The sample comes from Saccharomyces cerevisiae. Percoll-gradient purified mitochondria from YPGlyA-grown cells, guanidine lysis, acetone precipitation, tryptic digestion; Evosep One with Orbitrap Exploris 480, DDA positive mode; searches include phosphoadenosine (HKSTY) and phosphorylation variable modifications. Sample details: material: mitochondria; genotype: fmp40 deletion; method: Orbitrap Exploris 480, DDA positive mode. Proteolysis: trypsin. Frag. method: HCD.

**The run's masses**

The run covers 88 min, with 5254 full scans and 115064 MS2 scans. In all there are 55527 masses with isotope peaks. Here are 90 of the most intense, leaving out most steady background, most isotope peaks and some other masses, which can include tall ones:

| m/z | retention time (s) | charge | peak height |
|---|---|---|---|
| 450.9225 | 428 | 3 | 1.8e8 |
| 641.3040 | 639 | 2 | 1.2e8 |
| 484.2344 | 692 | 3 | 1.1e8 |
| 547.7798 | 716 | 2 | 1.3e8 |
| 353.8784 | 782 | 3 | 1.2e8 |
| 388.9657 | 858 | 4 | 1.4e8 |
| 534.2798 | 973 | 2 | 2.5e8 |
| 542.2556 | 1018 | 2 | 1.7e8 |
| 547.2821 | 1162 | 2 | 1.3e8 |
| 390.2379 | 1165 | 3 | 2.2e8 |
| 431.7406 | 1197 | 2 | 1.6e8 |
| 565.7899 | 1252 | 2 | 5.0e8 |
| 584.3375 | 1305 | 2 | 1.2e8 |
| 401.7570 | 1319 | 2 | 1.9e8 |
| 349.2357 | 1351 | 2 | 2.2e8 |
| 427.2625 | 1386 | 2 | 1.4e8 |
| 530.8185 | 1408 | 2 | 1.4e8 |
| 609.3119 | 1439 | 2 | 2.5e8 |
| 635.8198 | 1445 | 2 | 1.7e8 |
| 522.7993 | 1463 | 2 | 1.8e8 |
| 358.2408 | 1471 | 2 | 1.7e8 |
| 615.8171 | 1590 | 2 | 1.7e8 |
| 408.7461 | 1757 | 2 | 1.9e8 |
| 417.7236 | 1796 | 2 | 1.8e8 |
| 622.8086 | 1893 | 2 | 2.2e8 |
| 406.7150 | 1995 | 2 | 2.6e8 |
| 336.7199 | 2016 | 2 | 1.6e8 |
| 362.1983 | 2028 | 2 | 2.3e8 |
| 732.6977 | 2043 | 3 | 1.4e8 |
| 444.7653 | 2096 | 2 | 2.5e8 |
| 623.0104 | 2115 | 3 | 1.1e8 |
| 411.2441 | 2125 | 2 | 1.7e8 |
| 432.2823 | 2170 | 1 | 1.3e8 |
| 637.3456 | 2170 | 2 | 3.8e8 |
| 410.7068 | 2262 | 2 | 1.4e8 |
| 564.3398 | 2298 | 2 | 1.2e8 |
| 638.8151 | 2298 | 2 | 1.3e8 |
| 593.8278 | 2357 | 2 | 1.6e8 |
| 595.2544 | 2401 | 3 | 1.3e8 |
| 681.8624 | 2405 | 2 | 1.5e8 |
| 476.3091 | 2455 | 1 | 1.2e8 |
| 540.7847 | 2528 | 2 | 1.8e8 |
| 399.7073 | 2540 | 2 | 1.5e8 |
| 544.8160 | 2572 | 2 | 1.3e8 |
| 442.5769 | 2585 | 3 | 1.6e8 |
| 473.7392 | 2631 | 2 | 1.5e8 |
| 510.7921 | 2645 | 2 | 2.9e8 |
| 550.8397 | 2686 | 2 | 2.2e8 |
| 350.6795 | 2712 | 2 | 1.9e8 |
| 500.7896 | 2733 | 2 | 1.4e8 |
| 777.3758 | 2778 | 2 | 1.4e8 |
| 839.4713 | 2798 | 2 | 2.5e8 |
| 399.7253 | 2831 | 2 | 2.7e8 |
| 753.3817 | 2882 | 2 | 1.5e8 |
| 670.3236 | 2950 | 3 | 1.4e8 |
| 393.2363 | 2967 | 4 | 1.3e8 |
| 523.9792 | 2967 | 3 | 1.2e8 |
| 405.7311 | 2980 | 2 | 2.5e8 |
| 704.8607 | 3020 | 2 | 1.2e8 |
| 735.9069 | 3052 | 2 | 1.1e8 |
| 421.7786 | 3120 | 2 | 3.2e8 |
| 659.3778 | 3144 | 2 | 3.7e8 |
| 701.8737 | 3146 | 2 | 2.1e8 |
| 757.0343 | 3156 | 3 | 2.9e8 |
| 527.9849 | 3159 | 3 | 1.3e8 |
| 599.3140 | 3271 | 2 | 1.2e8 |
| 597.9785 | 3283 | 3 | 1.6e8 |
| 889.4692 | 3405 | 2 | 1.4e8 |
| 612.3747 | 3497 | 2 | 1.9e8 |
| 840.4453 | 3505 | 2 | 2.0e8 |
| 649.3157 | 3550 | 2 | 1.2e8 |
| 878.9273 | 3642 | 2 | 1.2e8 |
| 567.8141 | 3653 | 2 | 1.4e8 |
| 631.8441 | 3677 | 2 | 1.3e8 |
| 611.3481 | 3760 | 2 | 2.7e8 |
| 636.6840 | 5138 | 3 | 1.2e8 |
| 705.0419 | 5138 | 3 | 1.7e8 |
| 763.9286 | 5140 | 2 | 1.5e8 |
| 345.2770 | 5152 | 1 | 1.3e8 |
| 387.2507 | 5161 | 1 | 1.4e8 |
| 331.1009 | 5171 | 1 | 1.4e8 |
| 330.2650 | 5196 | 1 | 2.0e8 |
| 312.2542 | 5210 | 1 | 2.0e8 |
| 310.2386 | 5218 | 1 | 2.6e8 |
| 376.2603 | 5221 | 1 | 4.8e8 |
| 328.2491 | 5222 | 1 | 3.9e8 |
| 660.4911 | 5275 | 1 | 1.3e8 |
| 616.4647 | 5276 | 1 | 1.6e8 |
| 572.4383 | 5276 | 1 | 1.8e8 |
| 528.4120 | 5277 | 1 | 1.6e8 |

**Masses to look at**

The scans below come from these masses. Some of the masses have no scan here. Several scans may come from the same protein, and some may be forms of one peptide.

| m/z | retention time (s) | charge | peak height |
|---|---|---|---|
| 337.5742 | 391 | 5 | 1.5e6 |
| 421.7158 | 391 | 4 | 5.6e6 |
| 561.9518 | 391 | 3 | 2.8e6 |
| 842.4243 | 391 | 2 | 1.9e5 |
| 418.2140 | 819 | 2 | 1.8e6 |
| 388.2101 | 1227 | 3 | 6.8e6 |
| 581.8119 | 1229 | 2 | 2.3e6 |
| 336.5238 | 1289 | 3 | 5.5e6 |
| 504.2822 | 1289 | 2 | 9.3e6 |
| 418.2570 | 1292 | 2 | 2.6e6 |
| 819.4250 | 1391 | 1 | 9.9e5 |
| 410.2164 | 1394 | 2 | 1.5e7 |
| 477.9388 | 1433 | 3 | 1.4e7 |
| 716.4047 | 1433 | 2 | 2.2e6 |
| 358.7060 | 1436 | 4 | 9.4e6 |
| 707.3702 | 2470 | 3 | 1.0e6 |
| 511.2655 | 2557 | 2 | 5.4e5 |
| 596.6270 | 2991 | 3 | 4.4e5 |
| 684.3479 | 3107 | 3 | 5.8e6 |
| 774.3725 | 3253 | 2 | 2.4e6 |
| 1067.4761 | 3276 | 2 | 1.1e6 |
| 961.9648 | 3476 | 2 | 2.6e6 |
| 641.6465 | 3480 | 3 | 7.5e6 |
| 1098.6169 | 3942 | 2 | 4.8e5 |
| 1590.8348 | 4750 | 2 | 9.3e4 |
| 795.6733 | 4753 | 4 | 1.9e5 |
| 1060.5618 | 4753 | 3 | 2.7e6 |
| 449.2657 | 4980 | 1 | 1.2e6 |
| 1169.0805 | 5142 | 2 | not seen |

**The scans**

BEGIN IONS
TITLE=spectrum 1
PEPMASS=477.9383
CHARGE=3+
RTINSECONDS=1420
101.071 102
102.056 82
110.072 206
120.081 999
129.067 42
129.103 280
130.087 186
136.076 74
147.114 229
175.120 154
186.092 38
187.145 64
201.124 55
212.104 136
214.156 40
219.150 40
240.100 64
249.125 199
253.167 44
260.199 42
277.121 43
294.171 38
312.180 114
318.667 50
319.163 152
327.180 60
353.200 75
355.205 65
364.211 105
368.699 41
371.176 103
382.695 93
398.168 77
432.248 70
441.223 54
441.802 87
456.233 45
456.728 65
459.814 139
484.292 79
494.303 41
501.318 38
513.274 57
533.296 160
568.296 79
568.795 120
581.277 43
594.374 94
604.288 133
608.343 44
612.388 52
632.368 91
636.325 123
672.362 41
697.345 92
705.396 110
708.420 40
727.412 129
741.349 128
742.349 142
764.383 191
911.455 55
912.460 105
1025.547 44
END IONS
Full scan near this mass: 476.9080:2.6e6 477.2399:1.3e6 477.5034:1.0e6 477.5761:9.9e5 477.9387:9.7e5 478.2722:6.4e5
Top candidate: IRVDKDPNFSIK
Posterior probability: 99%
Fragment assignments: 120.08 is imm F | 129.10 is y1-H2O | 130.09 is y1-NH3 | 147.11 is y1 | 253.17 is b2-NH3 | 260.20 is y2 | 353.20 is y6(2+) | 355.21 is b6-H2O(2+) | 364.21 is b6(2+) | 484.29 is b4 | 494.30 is y4 | 594.37 is b5-H2O | 608.34 is y5 | 612.39 is b5 | 705.40 is y6 | 727.41 is b6
Another precursor seems to contribute: FEQLGIHYEHR (3+, m/z 476.91): 175.12 is y1 | 277.12 is b2 | 312.18 is y2 | 441.22 is y3 | 604.29 is y4 | 741.35 is y5 | 911.46 is y7

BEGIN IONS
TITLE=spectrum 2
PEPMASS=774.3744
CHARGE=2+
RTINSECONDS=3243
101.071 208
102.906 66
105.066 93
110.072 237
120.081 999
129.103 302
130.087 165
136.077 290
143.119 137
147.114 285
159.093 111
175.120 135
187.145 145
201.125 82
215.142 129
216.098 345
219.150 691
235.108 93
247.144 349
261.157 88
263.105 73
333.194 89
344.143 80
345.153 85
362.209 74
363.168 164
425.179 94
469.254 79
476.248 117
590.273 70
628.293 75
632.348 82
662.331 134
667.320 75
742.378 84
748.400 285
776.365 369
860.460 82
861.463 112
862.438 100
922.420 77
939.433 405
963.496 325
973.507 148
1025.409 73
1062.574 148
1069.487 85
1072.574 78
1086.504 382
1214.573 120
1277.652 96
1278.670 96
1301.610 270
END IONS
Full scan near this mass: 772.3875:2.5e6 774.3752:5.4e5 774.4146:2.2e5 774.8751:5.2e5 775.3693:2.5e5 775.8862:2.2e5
Top candidate: VFSQFYNWNTNK
Posterior probability: 99%
Fragment assignments: 101.07 is imm Q | 120.08 is imm F | 129.10 is y1-H2O | 130.09 is y1-NH3 | 136.08 is imm Y | 147.11 is y1 | 159.09 is imm W | 216.10 is int. SQ | 219.15 is a2 | 235.11 is int. FS | 247.14 is b2 | 261.16 is y2 | 362.21 is y3 | 363.17 is int. FSQ | 476.25 is y4 | 662.33 is y5 | 776.37 is y6 | 922.42 is y7-NH3 | 939.43 is y7 | 1069.49 is y8-NH3 | 1086.50 is y8 | 1214.57 is y9 | 1301.61 is y10

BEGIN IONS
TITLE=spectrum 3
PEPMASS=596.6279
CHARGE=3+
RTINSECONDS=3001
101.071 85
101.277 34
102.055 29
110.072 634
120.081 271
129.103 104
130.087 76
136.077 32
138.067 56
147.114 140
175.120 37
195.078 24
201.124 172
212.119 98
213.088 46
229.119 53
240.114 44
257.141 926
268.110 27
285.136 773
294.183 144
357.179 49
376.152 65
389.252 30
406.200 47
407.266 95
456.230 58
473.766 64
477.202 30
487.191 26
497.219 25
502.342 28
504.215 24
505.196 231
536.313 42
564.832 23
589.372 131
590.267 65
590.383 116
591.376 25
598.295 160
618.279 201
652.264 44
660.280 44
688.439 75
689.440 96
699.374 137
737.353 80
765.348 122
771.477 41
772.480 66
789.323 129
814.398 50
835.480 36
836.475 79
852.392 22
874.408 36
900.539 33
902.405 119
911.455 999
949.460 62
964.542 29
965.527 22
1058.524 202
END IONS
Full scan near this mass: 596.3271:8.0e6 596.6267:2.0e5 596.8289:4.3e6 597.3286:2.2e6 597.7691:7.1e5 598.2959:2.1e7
Top candidate: KFAMDHFPDYELFK
Posterior probability: 90%
Fragment assignments: 102.06 is imm E | 110.07 is imm H | 120.08 is imm F | 129.10 is y1-H2O | 130.09 is y1-NH3 | 136.08 is imm Y | 147.11 is y1 | 294.18 is y2 | 376.15 is int. PDY | 406.20 is int. YEL | 407.27 is y3 | 456.23 is y7(2+) | 497.22 is int. DHFP | 505.20 is int. PDYE | 536.31 is y4 | 598.30 is y9(2+) | 618.28 is int. PDYEL | 699.37 is y5 | 765.35 is int. PDYELF | 814.40 is y6 | 911.46 is y7 | 1058.52 is y8
Another precursor seems to contribute: DLQM(+15.99)VSLTLR (2+, m/z 596.33): 175.12 is y1 | 229.12 is b2 | 357.18 is b3 | 389.25 is y3 | 504.22 is b4 | 589.37 is y5 | 688.44 is y6 | 835.48 is y7

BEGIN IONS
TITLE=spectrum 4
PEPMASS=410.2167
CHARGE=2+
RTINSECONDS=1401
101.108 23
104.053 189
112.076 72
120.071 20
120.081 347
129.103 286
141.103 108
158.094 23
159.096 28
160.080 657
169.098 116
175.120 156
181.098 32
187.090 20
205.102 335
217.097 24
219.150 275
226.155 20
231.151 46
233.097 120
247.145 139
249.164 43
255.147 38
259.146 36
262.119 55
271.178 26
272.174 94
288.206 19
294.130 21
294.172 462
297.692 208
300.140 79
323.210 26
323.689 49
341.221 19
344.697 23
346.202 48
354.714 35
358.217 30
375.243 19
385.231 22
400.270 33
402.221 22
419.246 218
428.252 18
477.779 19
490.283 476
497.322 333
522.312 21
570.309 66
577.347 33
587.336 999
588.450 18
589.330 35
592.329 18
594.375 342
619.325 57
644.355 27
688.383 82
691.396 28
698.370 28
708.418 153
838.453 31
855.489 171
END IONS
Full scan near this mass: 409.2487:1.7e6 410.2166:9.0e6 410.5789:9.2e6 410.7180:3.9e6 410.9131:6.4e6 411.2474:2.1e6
Top candidate: MTPAMIR
Posterior probability: 99%
Fragment assignments: 104.05 is imm M | 141.10 is int. PA-CO | 158.09 is y1-NH3 | 169.10 is int. PA | 175.12 is y1 | 205.10 is a2 | 233.10 is b2 | 271.18 is y2-NH3 | 288.21 is y2 | 294.17 is y5(2+) | 300.14 is int. PAM | 344.70 is y6(2+) | 402.22 is y3-NH3 | 419.25 is y3 | 490.28 is y4 | 570.31 is y5-NH3 | 587.34 is y5 | 688.38 is y6
Another precursor seems to contribute: KFVFNPPKPR (3+, m/z 410.58): 272.17 is y2 | 375.24 is b3 | 400.27 is y3 | 497.32 is y4 | 522.31 is b4 | 594.38 is y5 | 708.42 is y6 | 855.49 is y7

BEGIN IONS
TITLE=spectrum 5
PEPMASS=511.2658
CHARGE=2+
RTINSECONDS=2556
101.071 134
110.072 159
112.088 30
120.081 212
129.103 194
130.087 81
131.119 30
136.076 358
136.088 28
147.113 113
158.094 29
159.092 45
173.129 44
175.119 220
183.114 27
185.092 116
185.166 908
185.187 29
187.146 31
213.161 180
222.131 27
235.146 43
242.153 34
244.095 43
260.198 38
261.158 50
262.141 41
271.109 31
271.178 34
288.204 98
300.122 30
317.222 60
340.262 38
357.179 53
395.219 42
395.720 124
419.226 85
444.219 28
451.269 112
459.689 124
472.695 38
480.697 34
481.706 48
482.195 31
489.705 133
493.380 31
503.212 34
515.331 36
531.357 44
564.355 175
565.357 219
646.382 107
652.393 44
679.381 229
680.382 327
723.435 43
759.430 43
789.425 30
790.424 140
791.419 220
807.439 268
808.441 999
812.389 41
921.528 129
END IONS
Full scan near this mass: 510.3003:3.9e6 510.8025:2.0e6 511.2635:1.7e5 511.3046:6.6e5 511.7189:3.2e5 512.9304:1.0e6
Top candidate: DPYDTLGLK
Posterior probability: 98%
Fragment assignments: 129.10 is y1-H2O | 130.09 is y1-NH3 | 136.08 is imm Y | 147.11 is y1 | 185.09 is a2 | 260.20 is y2 | 317.22 is y3 | 531.36 is y5 | 646.38 is y6 | 791.42 is y7-H2O

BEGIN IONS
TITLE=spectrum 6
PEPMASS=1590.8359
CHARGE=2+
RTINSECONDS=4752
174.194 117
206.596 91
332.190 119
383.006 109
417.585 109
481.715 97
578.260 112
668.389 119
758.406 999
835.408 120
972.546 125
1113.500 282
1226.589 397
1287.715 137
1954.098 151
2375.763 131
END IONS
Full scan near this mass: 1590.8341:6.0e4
Top candidate: YDIWYDKEIPITTAALGGTVTIPTVEGQK isolated at M+1
Posterior probability: 60%
Fragment assignments: 332.19 is y3 | 578.26 is b4 | 758.41 is y7 | 972.55 is y9 | 1113.50 is b8 | 1226.59 is b9 | 1954.10 is y20

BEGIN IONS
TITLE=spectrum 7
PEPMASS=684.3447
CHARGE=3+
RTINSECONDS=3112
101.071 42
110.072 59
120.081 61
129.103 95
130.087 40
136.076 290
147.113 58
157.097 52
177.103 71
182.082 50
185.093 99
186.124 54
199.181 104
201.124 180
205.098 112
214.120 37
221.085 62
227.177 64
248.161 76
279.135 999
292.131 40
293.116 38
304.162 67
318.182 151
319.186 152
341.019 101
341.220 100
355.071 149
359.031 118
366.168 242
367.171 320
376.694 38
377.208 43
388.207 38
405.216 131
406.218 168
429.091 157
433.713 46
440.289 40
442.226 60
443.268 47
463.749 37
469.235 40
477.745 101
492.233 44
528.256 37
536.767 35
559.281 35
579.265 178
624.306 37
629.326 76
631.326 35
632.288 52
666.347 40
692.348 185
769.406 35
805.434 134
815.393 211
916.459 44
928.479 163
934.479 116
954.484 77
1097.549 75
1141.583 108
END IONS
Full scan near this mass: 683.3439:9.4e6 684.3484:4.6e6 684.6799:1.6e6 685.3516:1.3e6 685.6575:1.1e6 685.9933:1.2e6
Top candidate: KFHDLQNAYEILSDETK
Posterior probability: 99%
Fragment assignments: 101.07 is imm Q | 110.07 is imm H | 120.08 is imm F | 129.10 is y1-H2O | 130.09 is y1-NH3 | 136.08 is imm Y | 147.11 is y1 | 248.16 is y2 | 376.69 is b6-NH3(2+) | 377.21 is y3 | 433.71 is b7-NH3(2+) | 442.23 is b7(2+) | 469.24 is b8-NH3(2+) | 477.75 is b8(2+) | 492.23 is y4 | 528.26 is b4 | 559.28 is b9(2+) | 579.27 is y5 | 692.35 is y6 | 769.41 is b6 | 805.43 is y7 | 916.46 is y8-H2O | 934.48 is y8 | 954.48 is b8 | 1097.55 is y9

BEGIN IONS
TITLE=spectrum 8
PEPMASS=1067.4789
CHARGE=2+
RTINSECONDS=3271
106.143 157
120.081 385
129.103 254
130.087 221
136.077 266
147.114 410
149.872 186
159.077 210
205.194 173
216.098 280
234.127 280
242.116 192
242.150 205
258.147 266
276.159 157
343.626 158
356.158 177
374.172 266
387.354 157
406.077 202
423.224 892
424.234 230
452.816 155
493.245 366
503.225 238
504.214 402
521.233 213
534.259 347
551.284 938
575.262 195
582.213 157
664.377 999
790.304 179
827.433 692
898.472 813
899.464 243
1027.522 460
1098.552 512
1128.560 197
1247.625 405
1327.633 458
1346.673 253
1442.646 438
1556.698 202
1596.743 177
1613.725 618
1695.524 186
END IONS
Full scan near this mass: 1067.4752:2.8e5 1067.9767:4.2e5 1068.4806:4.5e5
Top candidate: TGTNFGNDNDAEAYLQFEK
Posterior probability: 99%
Fragment assignments: 120.08 is imm F | 129.10 is y1-H2O | 130.09 is y1-NH3 | 136.08 is imm Y | 147.11 is y1 | 159.08 is b2 | 216.10 is int. TN | 242.12 is b3-H2O | 242.15 is int. LQ | 258.15 is y2-H2O | 276.16 is y2 | 356.16 is b4-H2O | 374.17 is b4 | 423.22 is y3 | 493.25 is a5 | 503.23 is b5-H2O | 504.21 is b5-NH3 | 521.23 is b5 | 534.26 is y4-NH3 | 551.28 is y4 | 664.38 is y5 | 790.30 is b8-NH3 | 827.43 is y6 | 898.47 is y7 | 1027.52 is y8 | 1098.55 is y9 | 1327.63 is y11 | 1442.65 is y12 | 1556.70 is y13 | 1613.73 is y14

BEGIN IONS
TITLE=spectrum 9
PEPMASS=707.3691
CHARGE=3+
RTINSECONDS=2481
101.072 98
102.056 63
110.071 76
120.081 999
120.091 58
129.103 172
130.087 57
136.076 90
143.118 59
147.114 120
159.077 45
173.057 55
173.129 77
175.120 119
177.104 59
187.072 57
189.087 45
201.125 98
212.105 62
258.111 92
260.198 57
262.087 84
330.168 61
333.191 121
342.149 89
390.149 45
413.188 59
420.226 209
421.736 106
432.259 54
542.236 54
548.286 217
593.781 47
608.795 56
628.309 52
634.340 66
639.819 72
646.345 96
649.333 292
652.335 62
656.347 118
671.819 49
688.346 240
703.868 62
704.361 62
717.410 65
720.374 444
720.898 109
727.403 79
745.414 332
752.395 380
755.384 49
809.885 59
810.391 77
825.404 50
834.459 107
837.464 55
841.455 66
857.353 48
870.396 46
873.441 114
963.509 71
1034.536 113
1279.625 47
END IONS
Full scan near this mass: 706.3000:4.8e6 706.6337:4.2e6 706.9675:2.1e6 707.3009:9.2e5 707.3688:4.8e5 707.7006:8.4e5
Top candidate: MSAQKAPKWYPSEDVAALK
Posterior probability: 90%
Fragment assignments: 101.07 is imm Q | 102.06 is imm E | 129.10 is y1-H2O | 130.09 is y1-NH3 | 136.08 is imm Y | 147.11 is y1 | 260.20 is y2 | 421.74 is b8(2+) | 639.82 is y11(2+) | 688.35 is b12(2+) | 703.87 is y12(2+) | 727.40 is y7-H2O | 745.41 is y7 | 752.40 is y13(2+) | 810.39 is b14(2+)

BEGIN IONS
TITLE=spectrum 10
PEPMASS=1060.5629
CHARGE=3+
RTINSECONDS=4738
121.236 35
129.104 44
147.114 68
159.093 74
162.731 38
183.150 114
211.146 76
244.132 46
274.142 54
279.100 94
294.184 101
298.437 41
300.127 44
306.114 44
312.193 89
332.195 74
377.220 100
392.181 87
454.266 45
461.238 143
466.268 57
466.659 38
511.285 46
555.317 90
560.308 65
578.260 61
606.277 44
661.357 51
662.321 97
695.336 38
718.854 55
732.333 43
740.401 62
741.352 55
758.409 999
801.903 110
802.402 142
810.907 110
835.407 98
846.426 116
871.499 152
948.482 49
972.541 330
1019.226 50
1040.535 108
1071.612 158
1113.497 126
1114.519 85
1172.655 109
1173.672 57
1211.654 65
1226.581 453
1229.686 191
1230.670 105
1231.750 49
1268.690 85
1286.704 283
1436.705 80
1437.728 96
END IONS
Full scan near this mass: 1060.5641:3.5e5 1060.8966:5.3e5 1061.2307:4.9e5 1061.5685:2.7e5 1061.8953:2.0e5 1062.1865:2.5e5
Top candidate: YDIWYDKEIPITTAALGGTVTIPTVEGQK
Posterior probability: 99%
Fragment assignments: 129.10 is y1-H2O | 147.11 is y1 | 159.09 is imm W | 183.15 is int. IP-CO | 211.15 is int. IP | 244.13 is int. DK | 274.14 is int. TTA | 279.10 is b2 | 294.18 is int. PIT-H2O | 312.19 is int. PIT | 332.20 is y3 | 392.18 is b3 | 461.24 is y4 | 555.32 is int. PITTAA | 560.31 is y5 | 578.26 is b4 | 661.36 is y6 | 662.32 is b10(2+) | 740.40 is y7-H2O | 758.41 is y7 | 810.91 is b13-H2O(2+) | 846.43 is b14-H2O(2+) | 871.50 is y8 | 972.54 is y9 | 1071.61 is y10 | 1113.50 is b8 | 1172.66 is y11 | 1226.58 is b9 | 1229.69 is y12 | 1268.69 is y13-H2O | 1286.70 is y13

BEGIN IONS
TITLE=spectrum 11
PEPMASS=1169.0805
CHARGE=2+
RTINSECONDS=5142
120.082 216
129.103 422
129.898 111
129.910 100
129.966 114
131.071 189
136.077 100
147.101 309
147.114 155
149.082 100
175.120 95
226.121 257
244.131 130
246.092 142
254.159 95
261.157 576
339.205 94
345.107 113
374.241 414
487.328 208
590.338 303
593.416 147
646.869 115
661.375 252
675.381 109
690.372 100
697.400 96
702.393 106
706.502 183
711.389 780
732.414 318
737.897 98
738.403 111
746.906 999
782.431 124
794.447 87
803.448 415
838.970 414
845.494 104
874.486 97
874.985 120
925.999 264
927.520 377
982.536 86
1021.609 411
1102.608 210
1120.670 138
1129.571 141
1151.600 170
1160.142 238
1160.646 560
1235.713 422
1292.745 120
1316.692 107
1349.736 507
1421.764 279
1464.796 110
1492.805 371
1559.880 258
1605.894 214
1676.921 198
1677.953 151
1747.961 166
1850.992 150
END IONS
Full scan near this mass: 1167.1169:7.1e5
Top candidate: DN(+0.98)DFADVPIPPIDPQELEALK
Posterior probability: 30%
Other candidates: DNDFADVPIPPIDPQELEALK isolated at M+1, probability 20%
A deamidated peptide is hard to tell from a heavier isotope of the unmodified one.
Fragment assignments for the leading candidate: 120.08 is imm F | 129.10 is y1-H2O | 147.11 is y1 | 675.38 is y12(2+) | 927.52 is y8 | 1349.74 is y12 | 1559.88 is y14

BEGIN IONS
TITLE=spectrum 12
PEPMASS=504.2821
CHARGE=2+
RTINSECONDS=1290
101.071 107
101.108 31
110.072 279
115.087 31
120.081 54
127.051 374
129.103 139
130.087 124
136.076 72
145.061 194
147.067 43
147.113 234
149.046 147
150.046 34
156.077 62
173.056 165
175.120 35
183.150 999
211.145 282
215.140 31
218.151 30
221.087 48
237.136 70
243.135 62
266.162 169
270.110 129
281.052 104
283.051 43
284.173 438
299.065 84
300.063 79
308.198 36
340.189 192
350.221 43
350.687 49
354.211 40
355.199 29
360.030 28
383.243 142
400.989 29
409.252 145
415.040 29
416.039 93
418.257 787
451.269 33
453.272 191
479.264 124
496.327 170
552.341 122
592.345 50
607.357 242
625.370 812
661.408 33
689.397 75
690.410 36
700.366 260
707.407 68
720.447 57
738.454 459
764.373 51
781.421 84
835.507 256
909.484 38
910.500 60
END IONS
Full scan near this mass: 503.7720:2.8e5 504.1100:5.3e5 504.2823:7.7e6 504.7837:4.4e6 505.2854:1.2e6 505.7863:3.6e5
Top candidate: GDPIEIVHK
Posterior probability: 99%
Fragment assignments: 101.11 is imm K | 110.07 is imm H | 129.10 is y1-H2O | 130.09 is y1-NH3 | 145.06 is a2 | 147.11 is y1 | 173.06 is b2 | 183.15 is int. PI-CO | 211.15 is int. PI | 215.14 is int. IE-CO | 237.14 is int. VH | 243.14 is int. IE | 266.16 is y2-H2O | 270.11 is b3 | 284.17 is y2 | 340.19 is int. PIE | 350.22 is int. IVH | 383.24 is y3 | 409.25 is y7-H2O(2+) | 418.26 is y7(2+) | 453.27 is int. PIEI | 479.26 is int. EIVH | 496.33 is y4 | 552.34 is int. PIEIV | 607.36 is y5-H2O | 625.37 is y5 | 689.40 is int. PIEIVH | 720.45 is y6-H2O | 738.45 is y6 | 835.51 is y7

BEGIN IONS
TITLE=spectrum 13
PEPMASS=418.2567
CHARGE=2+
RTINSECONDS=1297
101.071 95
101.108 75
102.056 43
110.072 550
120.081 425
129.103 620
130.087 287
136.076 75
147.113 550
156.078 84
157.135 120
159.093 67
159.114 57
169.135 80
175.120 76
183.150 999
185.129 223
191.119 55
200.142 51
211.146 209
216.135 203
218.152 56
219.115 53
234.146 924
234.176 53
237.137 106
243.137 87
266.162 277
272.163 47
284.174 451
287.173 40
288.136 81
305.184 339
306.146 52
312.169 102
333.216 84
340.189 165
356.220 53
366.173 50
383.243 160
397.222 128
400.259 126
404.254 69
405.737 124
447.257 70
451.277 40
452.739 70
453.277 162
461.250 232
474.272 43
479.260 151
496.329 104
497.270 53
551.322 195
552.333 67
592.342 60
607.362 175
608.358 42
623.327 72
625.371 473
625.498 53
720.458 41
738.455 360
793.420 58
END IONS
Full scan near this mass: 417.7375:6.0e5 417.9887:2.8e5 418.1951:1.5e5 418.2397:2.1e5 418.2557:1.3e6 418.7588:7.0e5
Relative to scan 12, the neutral mass is about 172.05 Da lighter. The peaks in common include that scan's y1, y2, y3, y4, y5 and y6.
Top candidate: PIEIVHK
Posterior probability: 99%
Fragment assignments: 101.11 is imm K | 102.06 is imm E | 110.07 is imm H | 129.10 is y1-H2O | 130.09 is y1-NH3 | 147.11 is y1 | 183.15 is a2 | 211.15 is b2 | 237.14 is int. VH | 243.14 is int. IE | 266.16 is y2-H2O | 284.17 is y2 | 340.19 is b3 | 356.22 is int. IEI | 383.24 is y3 | 453.28 is b4 | 496.33 is y4 | 607.36 is y5-H2O | 625.37 is y5 | 738.46 is y6

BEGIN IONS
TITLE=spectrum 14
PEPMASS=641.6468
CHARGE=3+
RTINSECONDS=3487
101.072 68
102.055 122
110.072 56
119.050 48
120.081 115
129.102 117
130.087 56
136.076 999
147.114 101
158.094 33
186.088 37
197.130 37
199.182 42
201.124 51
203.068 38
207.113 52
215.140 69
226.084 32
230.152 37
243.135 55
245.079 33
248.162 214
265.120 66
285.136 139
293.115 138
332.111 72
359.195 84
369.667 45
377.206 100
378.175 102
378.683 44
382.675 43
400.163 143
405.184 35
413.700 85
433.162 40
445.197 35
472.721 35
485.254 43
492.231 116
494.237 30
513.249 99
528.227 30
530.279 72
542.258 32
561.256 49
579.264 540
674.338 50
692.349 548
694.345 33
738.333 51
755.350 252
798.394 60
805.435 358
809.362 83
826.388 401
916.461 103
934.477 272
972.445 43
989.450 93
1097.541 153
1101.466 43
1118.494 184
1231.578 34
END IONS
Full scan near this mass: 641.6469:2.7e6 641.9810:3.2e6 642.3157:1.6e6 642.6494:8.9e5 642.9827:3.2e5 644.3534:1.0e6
Relative to scan 7, the neutral mass is about 128.09 Da lighter. Recurring here: scan 7's y2, y3, y4, y5, y6, y7, y8 and y9. Shifted by that mass, divided by the ion's charge: that scan's b4 to 400.16 (b3 here), b7(2+) to 378.18 (b6(2+) here), b8 to 826.39 (b7 here), b8(2+) to 413.70 (b7(2+) here).
Top candidate: FHDLQNAYEILSDETK
Posterior probability: 99%
Fragment assignments: 101.07 is imm Q | 102.06 is imm E | 110.07 is imm H | 120.08 is imm F | 129.10 is y1-H2O | 130.09 is y1-NH3 | 136.08 is imm Y | 147.11 is y1 | 158.09 is int. NA-CO | 186.09 is int. NA | 201.12 is int. LS | 203.07 is int. SD | 215.14 is int. EI-CO | 230.15 is y2-H2O | 243.14 is int. EI | 245.08 is int. DE | 248.16 is y2 | 265.12 is int. YE-CO | 285.14 is b2 | 293.12 is int. YE | 332.11 is int. SDE | 359.20 is y3-H2O | 369.67 is b6-NH3(2+) | 377.21 is y3 | 378.18 is b6(2+) | 400.16 is b3 | 405.18 is b7-NH3(2+) | 413.70 is b7(2+) | 433.16 is int. SDET | 445.20 is int. LSDE | 485.25 is a4 | 492.23 is y4 | 494.24 is int. HDLQ | 513.25 is b4 | 561.26 is y5-H2O | 579.26 is y5 | 674.34 is y6-H2O | 692.35 is y6 | 755.35 is b6 | 798.39 is a7 | 805.44 is y7 | 809.36 is b7-NH3 | 826.39 is b7 | 916.46 is y8-H2O | 934.48 is y8 | 989.45 is b8 | 1097.54 is y9 | 1101.47 is b9-NH3 | 1118.49 is b9 | 1231.58 is b10

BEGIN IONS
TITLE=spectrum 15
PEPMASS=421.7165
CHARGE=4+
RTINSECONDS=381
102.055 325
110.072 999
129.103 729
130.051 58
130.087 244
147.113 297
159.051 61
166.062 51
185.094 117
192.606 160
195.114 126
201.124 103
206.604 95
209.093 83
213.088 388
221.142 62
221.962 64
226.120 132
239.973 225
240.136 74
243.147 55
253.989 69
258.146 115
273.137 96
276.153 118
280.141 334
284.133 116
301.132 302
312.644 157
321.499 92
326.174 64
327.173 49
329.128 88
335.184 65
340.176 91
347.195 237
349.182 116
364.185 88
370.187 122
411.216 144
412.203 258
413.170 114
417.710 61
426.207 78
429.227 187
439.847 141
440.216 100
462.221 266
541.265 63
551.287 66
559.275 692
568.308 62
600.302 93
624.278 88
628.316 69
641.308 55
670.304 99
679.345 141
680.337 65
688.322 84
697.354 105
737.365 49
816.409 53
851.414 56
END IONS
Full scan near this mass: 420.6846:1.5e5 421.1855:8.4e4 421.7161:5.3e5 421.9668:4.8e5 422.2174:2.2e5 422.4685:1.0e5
Top candidate: KYHPDINKEPDAEK
Posterior probability: 99%
Fragment assignments: 102.06 is imm E | 110.07 is imm H | 129.10 is y1-H2O | 130.09 is y1-NH3 | 147.11 is y1 | 185.09 is int. PD-CO | 206.60 is b3-NH3(2+) | 213.09 is int. PD | 243.15 is int. NK | 258.15 is y2-H2O | 273.14 is int. YH-CO | 276.15 is y2 | 280.14 is y5(2+) | 301.13 is int. YH | 312.64 is b5-NH3(2+) | 326.17 is int. PDI | 347.20 is y3 | 411.22 is b3-H2O | 412.20 is b3-NH3 | 413.17 is int. EPDA | 426.21 is b7-NH3(2+) | 429.23 is b3 | 440.22 is int. PDIN | 462.22 is y4 | 541.27 is y5-H2O | 559.28 is y5 | 568.31 is int. PDINK | 624.28 is b5-NH3 | 628.32 is y11(2+) | 641.31 is b5 | 670.30 is y6-H2O | 688.32 is y6 | 697.35 is int. PDINKE | 737.37 is b6-NH3 | 816.41 is y7 | 851.41 is b7-NH3

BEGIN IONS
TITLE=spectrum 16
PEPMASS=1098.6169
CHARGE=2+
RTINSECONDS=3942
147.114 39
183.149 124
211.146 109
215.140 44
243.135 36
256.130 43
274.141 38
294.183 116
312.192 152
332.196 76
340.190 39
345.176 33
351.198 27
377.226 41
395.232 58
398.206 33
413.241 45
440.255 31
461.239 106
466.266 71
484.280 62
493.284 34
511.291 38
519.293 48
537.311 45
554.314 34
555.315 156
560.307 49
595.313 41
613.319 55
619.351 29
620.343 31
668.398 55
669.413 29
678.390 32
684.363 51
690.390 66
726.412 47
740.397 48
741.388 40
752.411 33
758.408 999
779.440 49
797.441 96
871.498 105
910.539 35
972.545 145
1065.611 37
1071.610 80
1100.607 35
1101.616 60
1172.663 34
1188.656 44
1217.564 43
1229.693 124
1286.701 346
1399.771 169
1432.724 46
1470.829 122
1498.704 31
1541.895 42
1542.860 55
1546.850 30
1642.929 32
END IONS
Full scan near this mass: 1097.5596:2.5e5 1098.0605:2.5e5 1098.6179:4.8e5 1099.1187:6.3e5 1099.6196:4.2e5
Relative to scan 10, this peptide measures about 983.45 Da lighter. The peaks in common include that scan's y5, y7, y8, y9, y10, y11, y12 and y13. Shifted by that mass: that scan's b9 to 243.14 (b2 here).
Top candidate: EIPITTAALGGTVTIPTVEGQK
Posterior probability: 99%
Fragment assignments: 147.11 is y1 | 183.15 is int. IP-CO | 211.15 is int. IP | 215.14 is a2 | 243.14 is b2 | 256.13 is int. TTA-H2O | 274.14 is int. TTA | 312.19 is a3 | 332.20 is y3 | 340.19 is b3 | 413.24 is int. PITT | 461.24 is y4 | 484.28 is int. PITTA | 554.31 is b5 | 555.32 is int. PITTAA | 560.31 is y5 | 726.41 is b7 | 740.40 is y7-H2O | 741.39 is y7-NH3 | 758.41 is y7 | 779.44 is b8-H2O | 797.44 is b8 | 871.50 is y8 | 910.54 is b9 | 972.55 is y9 | 1071.61 is y10 | 1172.66 is y11 | 1229.69 is y12 | 1286.70 is y13 | 1399.77 is y14 | 1470.83 is y15 | 1541.90 is y16 | 1642.93 is y17

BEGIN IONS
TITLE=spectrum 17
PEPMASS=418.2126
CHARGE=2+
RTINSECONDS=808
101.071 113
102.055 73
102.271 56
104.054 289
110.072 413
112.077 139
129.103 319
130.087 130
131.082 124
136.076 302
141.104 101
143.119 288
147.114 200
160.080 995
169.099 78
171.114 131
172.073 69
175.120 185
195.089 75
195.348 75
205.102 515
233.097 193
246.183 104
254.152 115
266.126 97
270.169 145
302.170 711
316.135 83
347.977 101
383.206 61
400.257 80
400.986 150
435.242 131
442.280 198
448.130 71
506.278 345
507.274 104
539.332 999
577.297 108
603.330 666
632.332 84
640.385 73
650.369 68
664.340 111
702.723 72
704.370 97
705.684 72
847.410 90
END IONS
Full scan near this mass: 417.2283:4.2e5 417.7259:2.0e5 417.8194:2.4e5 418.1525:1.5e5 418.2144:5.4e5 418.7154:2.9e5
Against scan 4, the neutral mass is about 15.99 Da heavier. Recurring here: that scan's b2 and y1. Shifted by that mass, divided by the ion's charge: that scan's y3 to 435.24, y4 to 506.28, y5 to 603.33, y5(2+) to 302.17.
Top candidate: MTPAM(+15.99)IR
Posterior probability: 99%
Fragment assignments: 104.05 is imm M | 175.12 is y1 | 205.10 is a2 | 233.10 is b2 | 270.17 is y5-CH4SO(2+) | 302.17 is y5(2+) | 316.14 is int. PAM(+15.99) | 435.24 is y3 | 442.28 is y4-CH4SO | 506.28 is y4 | 539.33 is y5-CH4SO | 603.33 is y5 | 640.39 is y6-CH4SO

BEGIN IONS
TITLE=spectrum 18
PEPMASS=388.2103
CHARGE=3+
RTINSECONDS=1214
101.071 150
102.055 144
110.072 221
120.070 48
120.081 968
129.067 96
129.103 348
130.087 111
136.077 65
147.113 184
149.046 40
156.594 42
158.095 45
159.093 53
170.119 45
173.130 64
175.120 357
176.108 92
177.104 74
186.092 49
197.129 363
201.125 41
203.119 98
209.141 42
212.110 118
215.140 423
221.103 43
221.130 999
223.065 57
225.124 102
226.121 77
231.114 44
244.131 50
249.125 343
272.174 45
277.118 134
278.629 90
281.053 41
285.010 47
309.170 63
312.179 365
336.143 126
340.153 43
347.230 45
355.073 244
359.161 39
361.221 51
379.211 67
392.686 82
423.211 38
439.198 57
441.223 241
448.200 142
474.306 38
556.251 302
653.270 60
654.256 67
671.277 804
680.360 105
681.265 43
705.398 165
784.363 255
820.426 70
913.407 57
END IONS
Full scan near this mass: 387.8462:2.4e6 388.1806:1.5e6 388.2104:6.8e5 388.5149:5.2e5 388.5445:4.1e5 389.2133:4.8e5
Top candidate: VDKDPNFSIK
Posterior probability: 90%
Fragment assignments: 120.08 is imm F | 129.10 is y1-H2O | 130.09 is y1-NH3 | 147.11 is y1 | 221.10 is b4-NH3(2+) | 347.23 is y3 | 705.40 is y6 | 820.43 is y7

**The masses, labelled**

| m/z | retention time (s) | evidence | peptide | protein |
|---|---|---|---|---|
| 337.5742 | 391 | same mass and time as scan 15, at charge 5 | KYHPDINKEPDAEK | MDJ1 |
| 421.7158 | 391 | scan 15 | KYHPDINKEPDAEK | MDJ1 |
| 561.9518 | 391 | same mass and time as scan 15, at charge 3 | KYHPDINKEPDAEK | MDJ1 |
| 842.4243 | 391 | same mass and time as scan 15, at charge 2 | KYHPDINKEPDAEK | MDJ1 |
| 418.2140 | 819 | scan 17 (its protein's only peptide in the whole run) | MTPAM(+15.99)IR | COA3 (rests on one peptide) |
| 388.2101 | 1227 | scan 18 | VDKDPNFSIK | MDJ1 |
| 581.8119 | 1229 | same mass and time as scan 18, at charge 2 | VDKDPNFSIK | MDJ1 |
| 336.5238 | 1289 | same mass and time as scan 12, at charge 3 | GDPIEIVHK | MDJ1 |
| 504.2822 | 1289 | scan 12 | GDPIEIVHK | MDJ1 |
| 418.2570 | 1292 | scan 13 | PIEIVHK | MDJ1 (or a close relative) |
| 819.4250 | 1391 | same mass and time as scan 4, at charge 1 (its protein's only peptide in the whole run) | MTPAMIR | COA3 (rests on one peptide) |
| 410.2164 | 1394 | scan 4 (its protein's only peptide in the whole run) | MTPAMIR | COA3 (rests on one peptide) |
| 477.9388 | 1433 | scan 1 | IRVDKDPNFSIK | MDJ1 |
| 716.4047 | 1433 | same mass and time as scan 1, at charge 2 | IRVDKDPNFSIK | MDJ1 |
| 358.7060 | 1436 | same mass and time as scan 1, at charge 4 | IRVDKDPNFSIK | MDJ1 |
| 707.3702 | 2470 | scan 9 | MSAQKAPKWYPSEDVAALK | RPL6A |
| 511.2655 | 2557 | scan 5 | DPYDTLGLK | MDJ1 |
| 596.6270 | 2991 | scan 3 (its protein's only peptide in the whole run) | KFAMDHFPDYELFK | CIT2 (rests on one peptide) |
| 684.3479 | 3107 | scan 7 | KFHDLQNAYEILSDETK | MDJ1 |
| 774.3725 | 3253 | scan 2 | VFSQFYNWNTNK | SAM50 |
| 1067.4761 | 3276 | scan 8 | TGTNFGNDNDAEAYLQFEK | SAM50 |
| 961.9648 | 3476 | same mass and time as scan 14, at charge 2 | FHDLQNAYEILSDETK | MDJ1 |
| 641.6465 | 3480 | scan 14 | FHDLQNAYEILSDETK | MDJ1 |
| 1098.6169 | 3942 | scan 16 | EIPITTAALGGTVTIPTVEGQK | MDJ1 |
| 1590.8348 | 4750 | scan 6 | YDIWYDKEIPITTAALGGTVTIPTVEGQK isolated at M+1 (uncertain) | MDJ1, if the peptide is right |
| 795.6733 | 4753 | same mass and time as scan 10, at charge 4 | YDIWYDKEIPITTAALGGTVTIPTVEGQK | MDJ1 |
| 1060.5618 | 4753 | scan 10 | YDIWYDKEIPITTAALGGTVTIPTVEGQK | MDJ1 |
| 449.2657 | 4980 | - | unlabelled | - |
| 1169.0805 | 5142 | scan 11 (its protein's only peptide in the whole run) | DN(+0.98)DFADVPIPPIDPQELEALK (only a guess) | COA3, if the peptide is right (rests on one peptide) |

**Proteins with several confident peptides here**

- Scans 1, 5, 7, 10, 12, 13, 14, 15, 16 and 18: 10 peptides of DnaJ homolog 1, mitochondrial (MDJ1, P35191). These scans cover residues 61-69, 87-117, 199-207, 347-358 and 361-389 of its 511 residues. 1 of the peptides could also come from a close relative. Scan 6 may belong here too.
- Scans 2 and 8: 2 peptides of Sorting assembly machinery 50 kDa subunit (SAM50, P53969). These scans cover residues 127-145 and 190-201 of its 484 residues.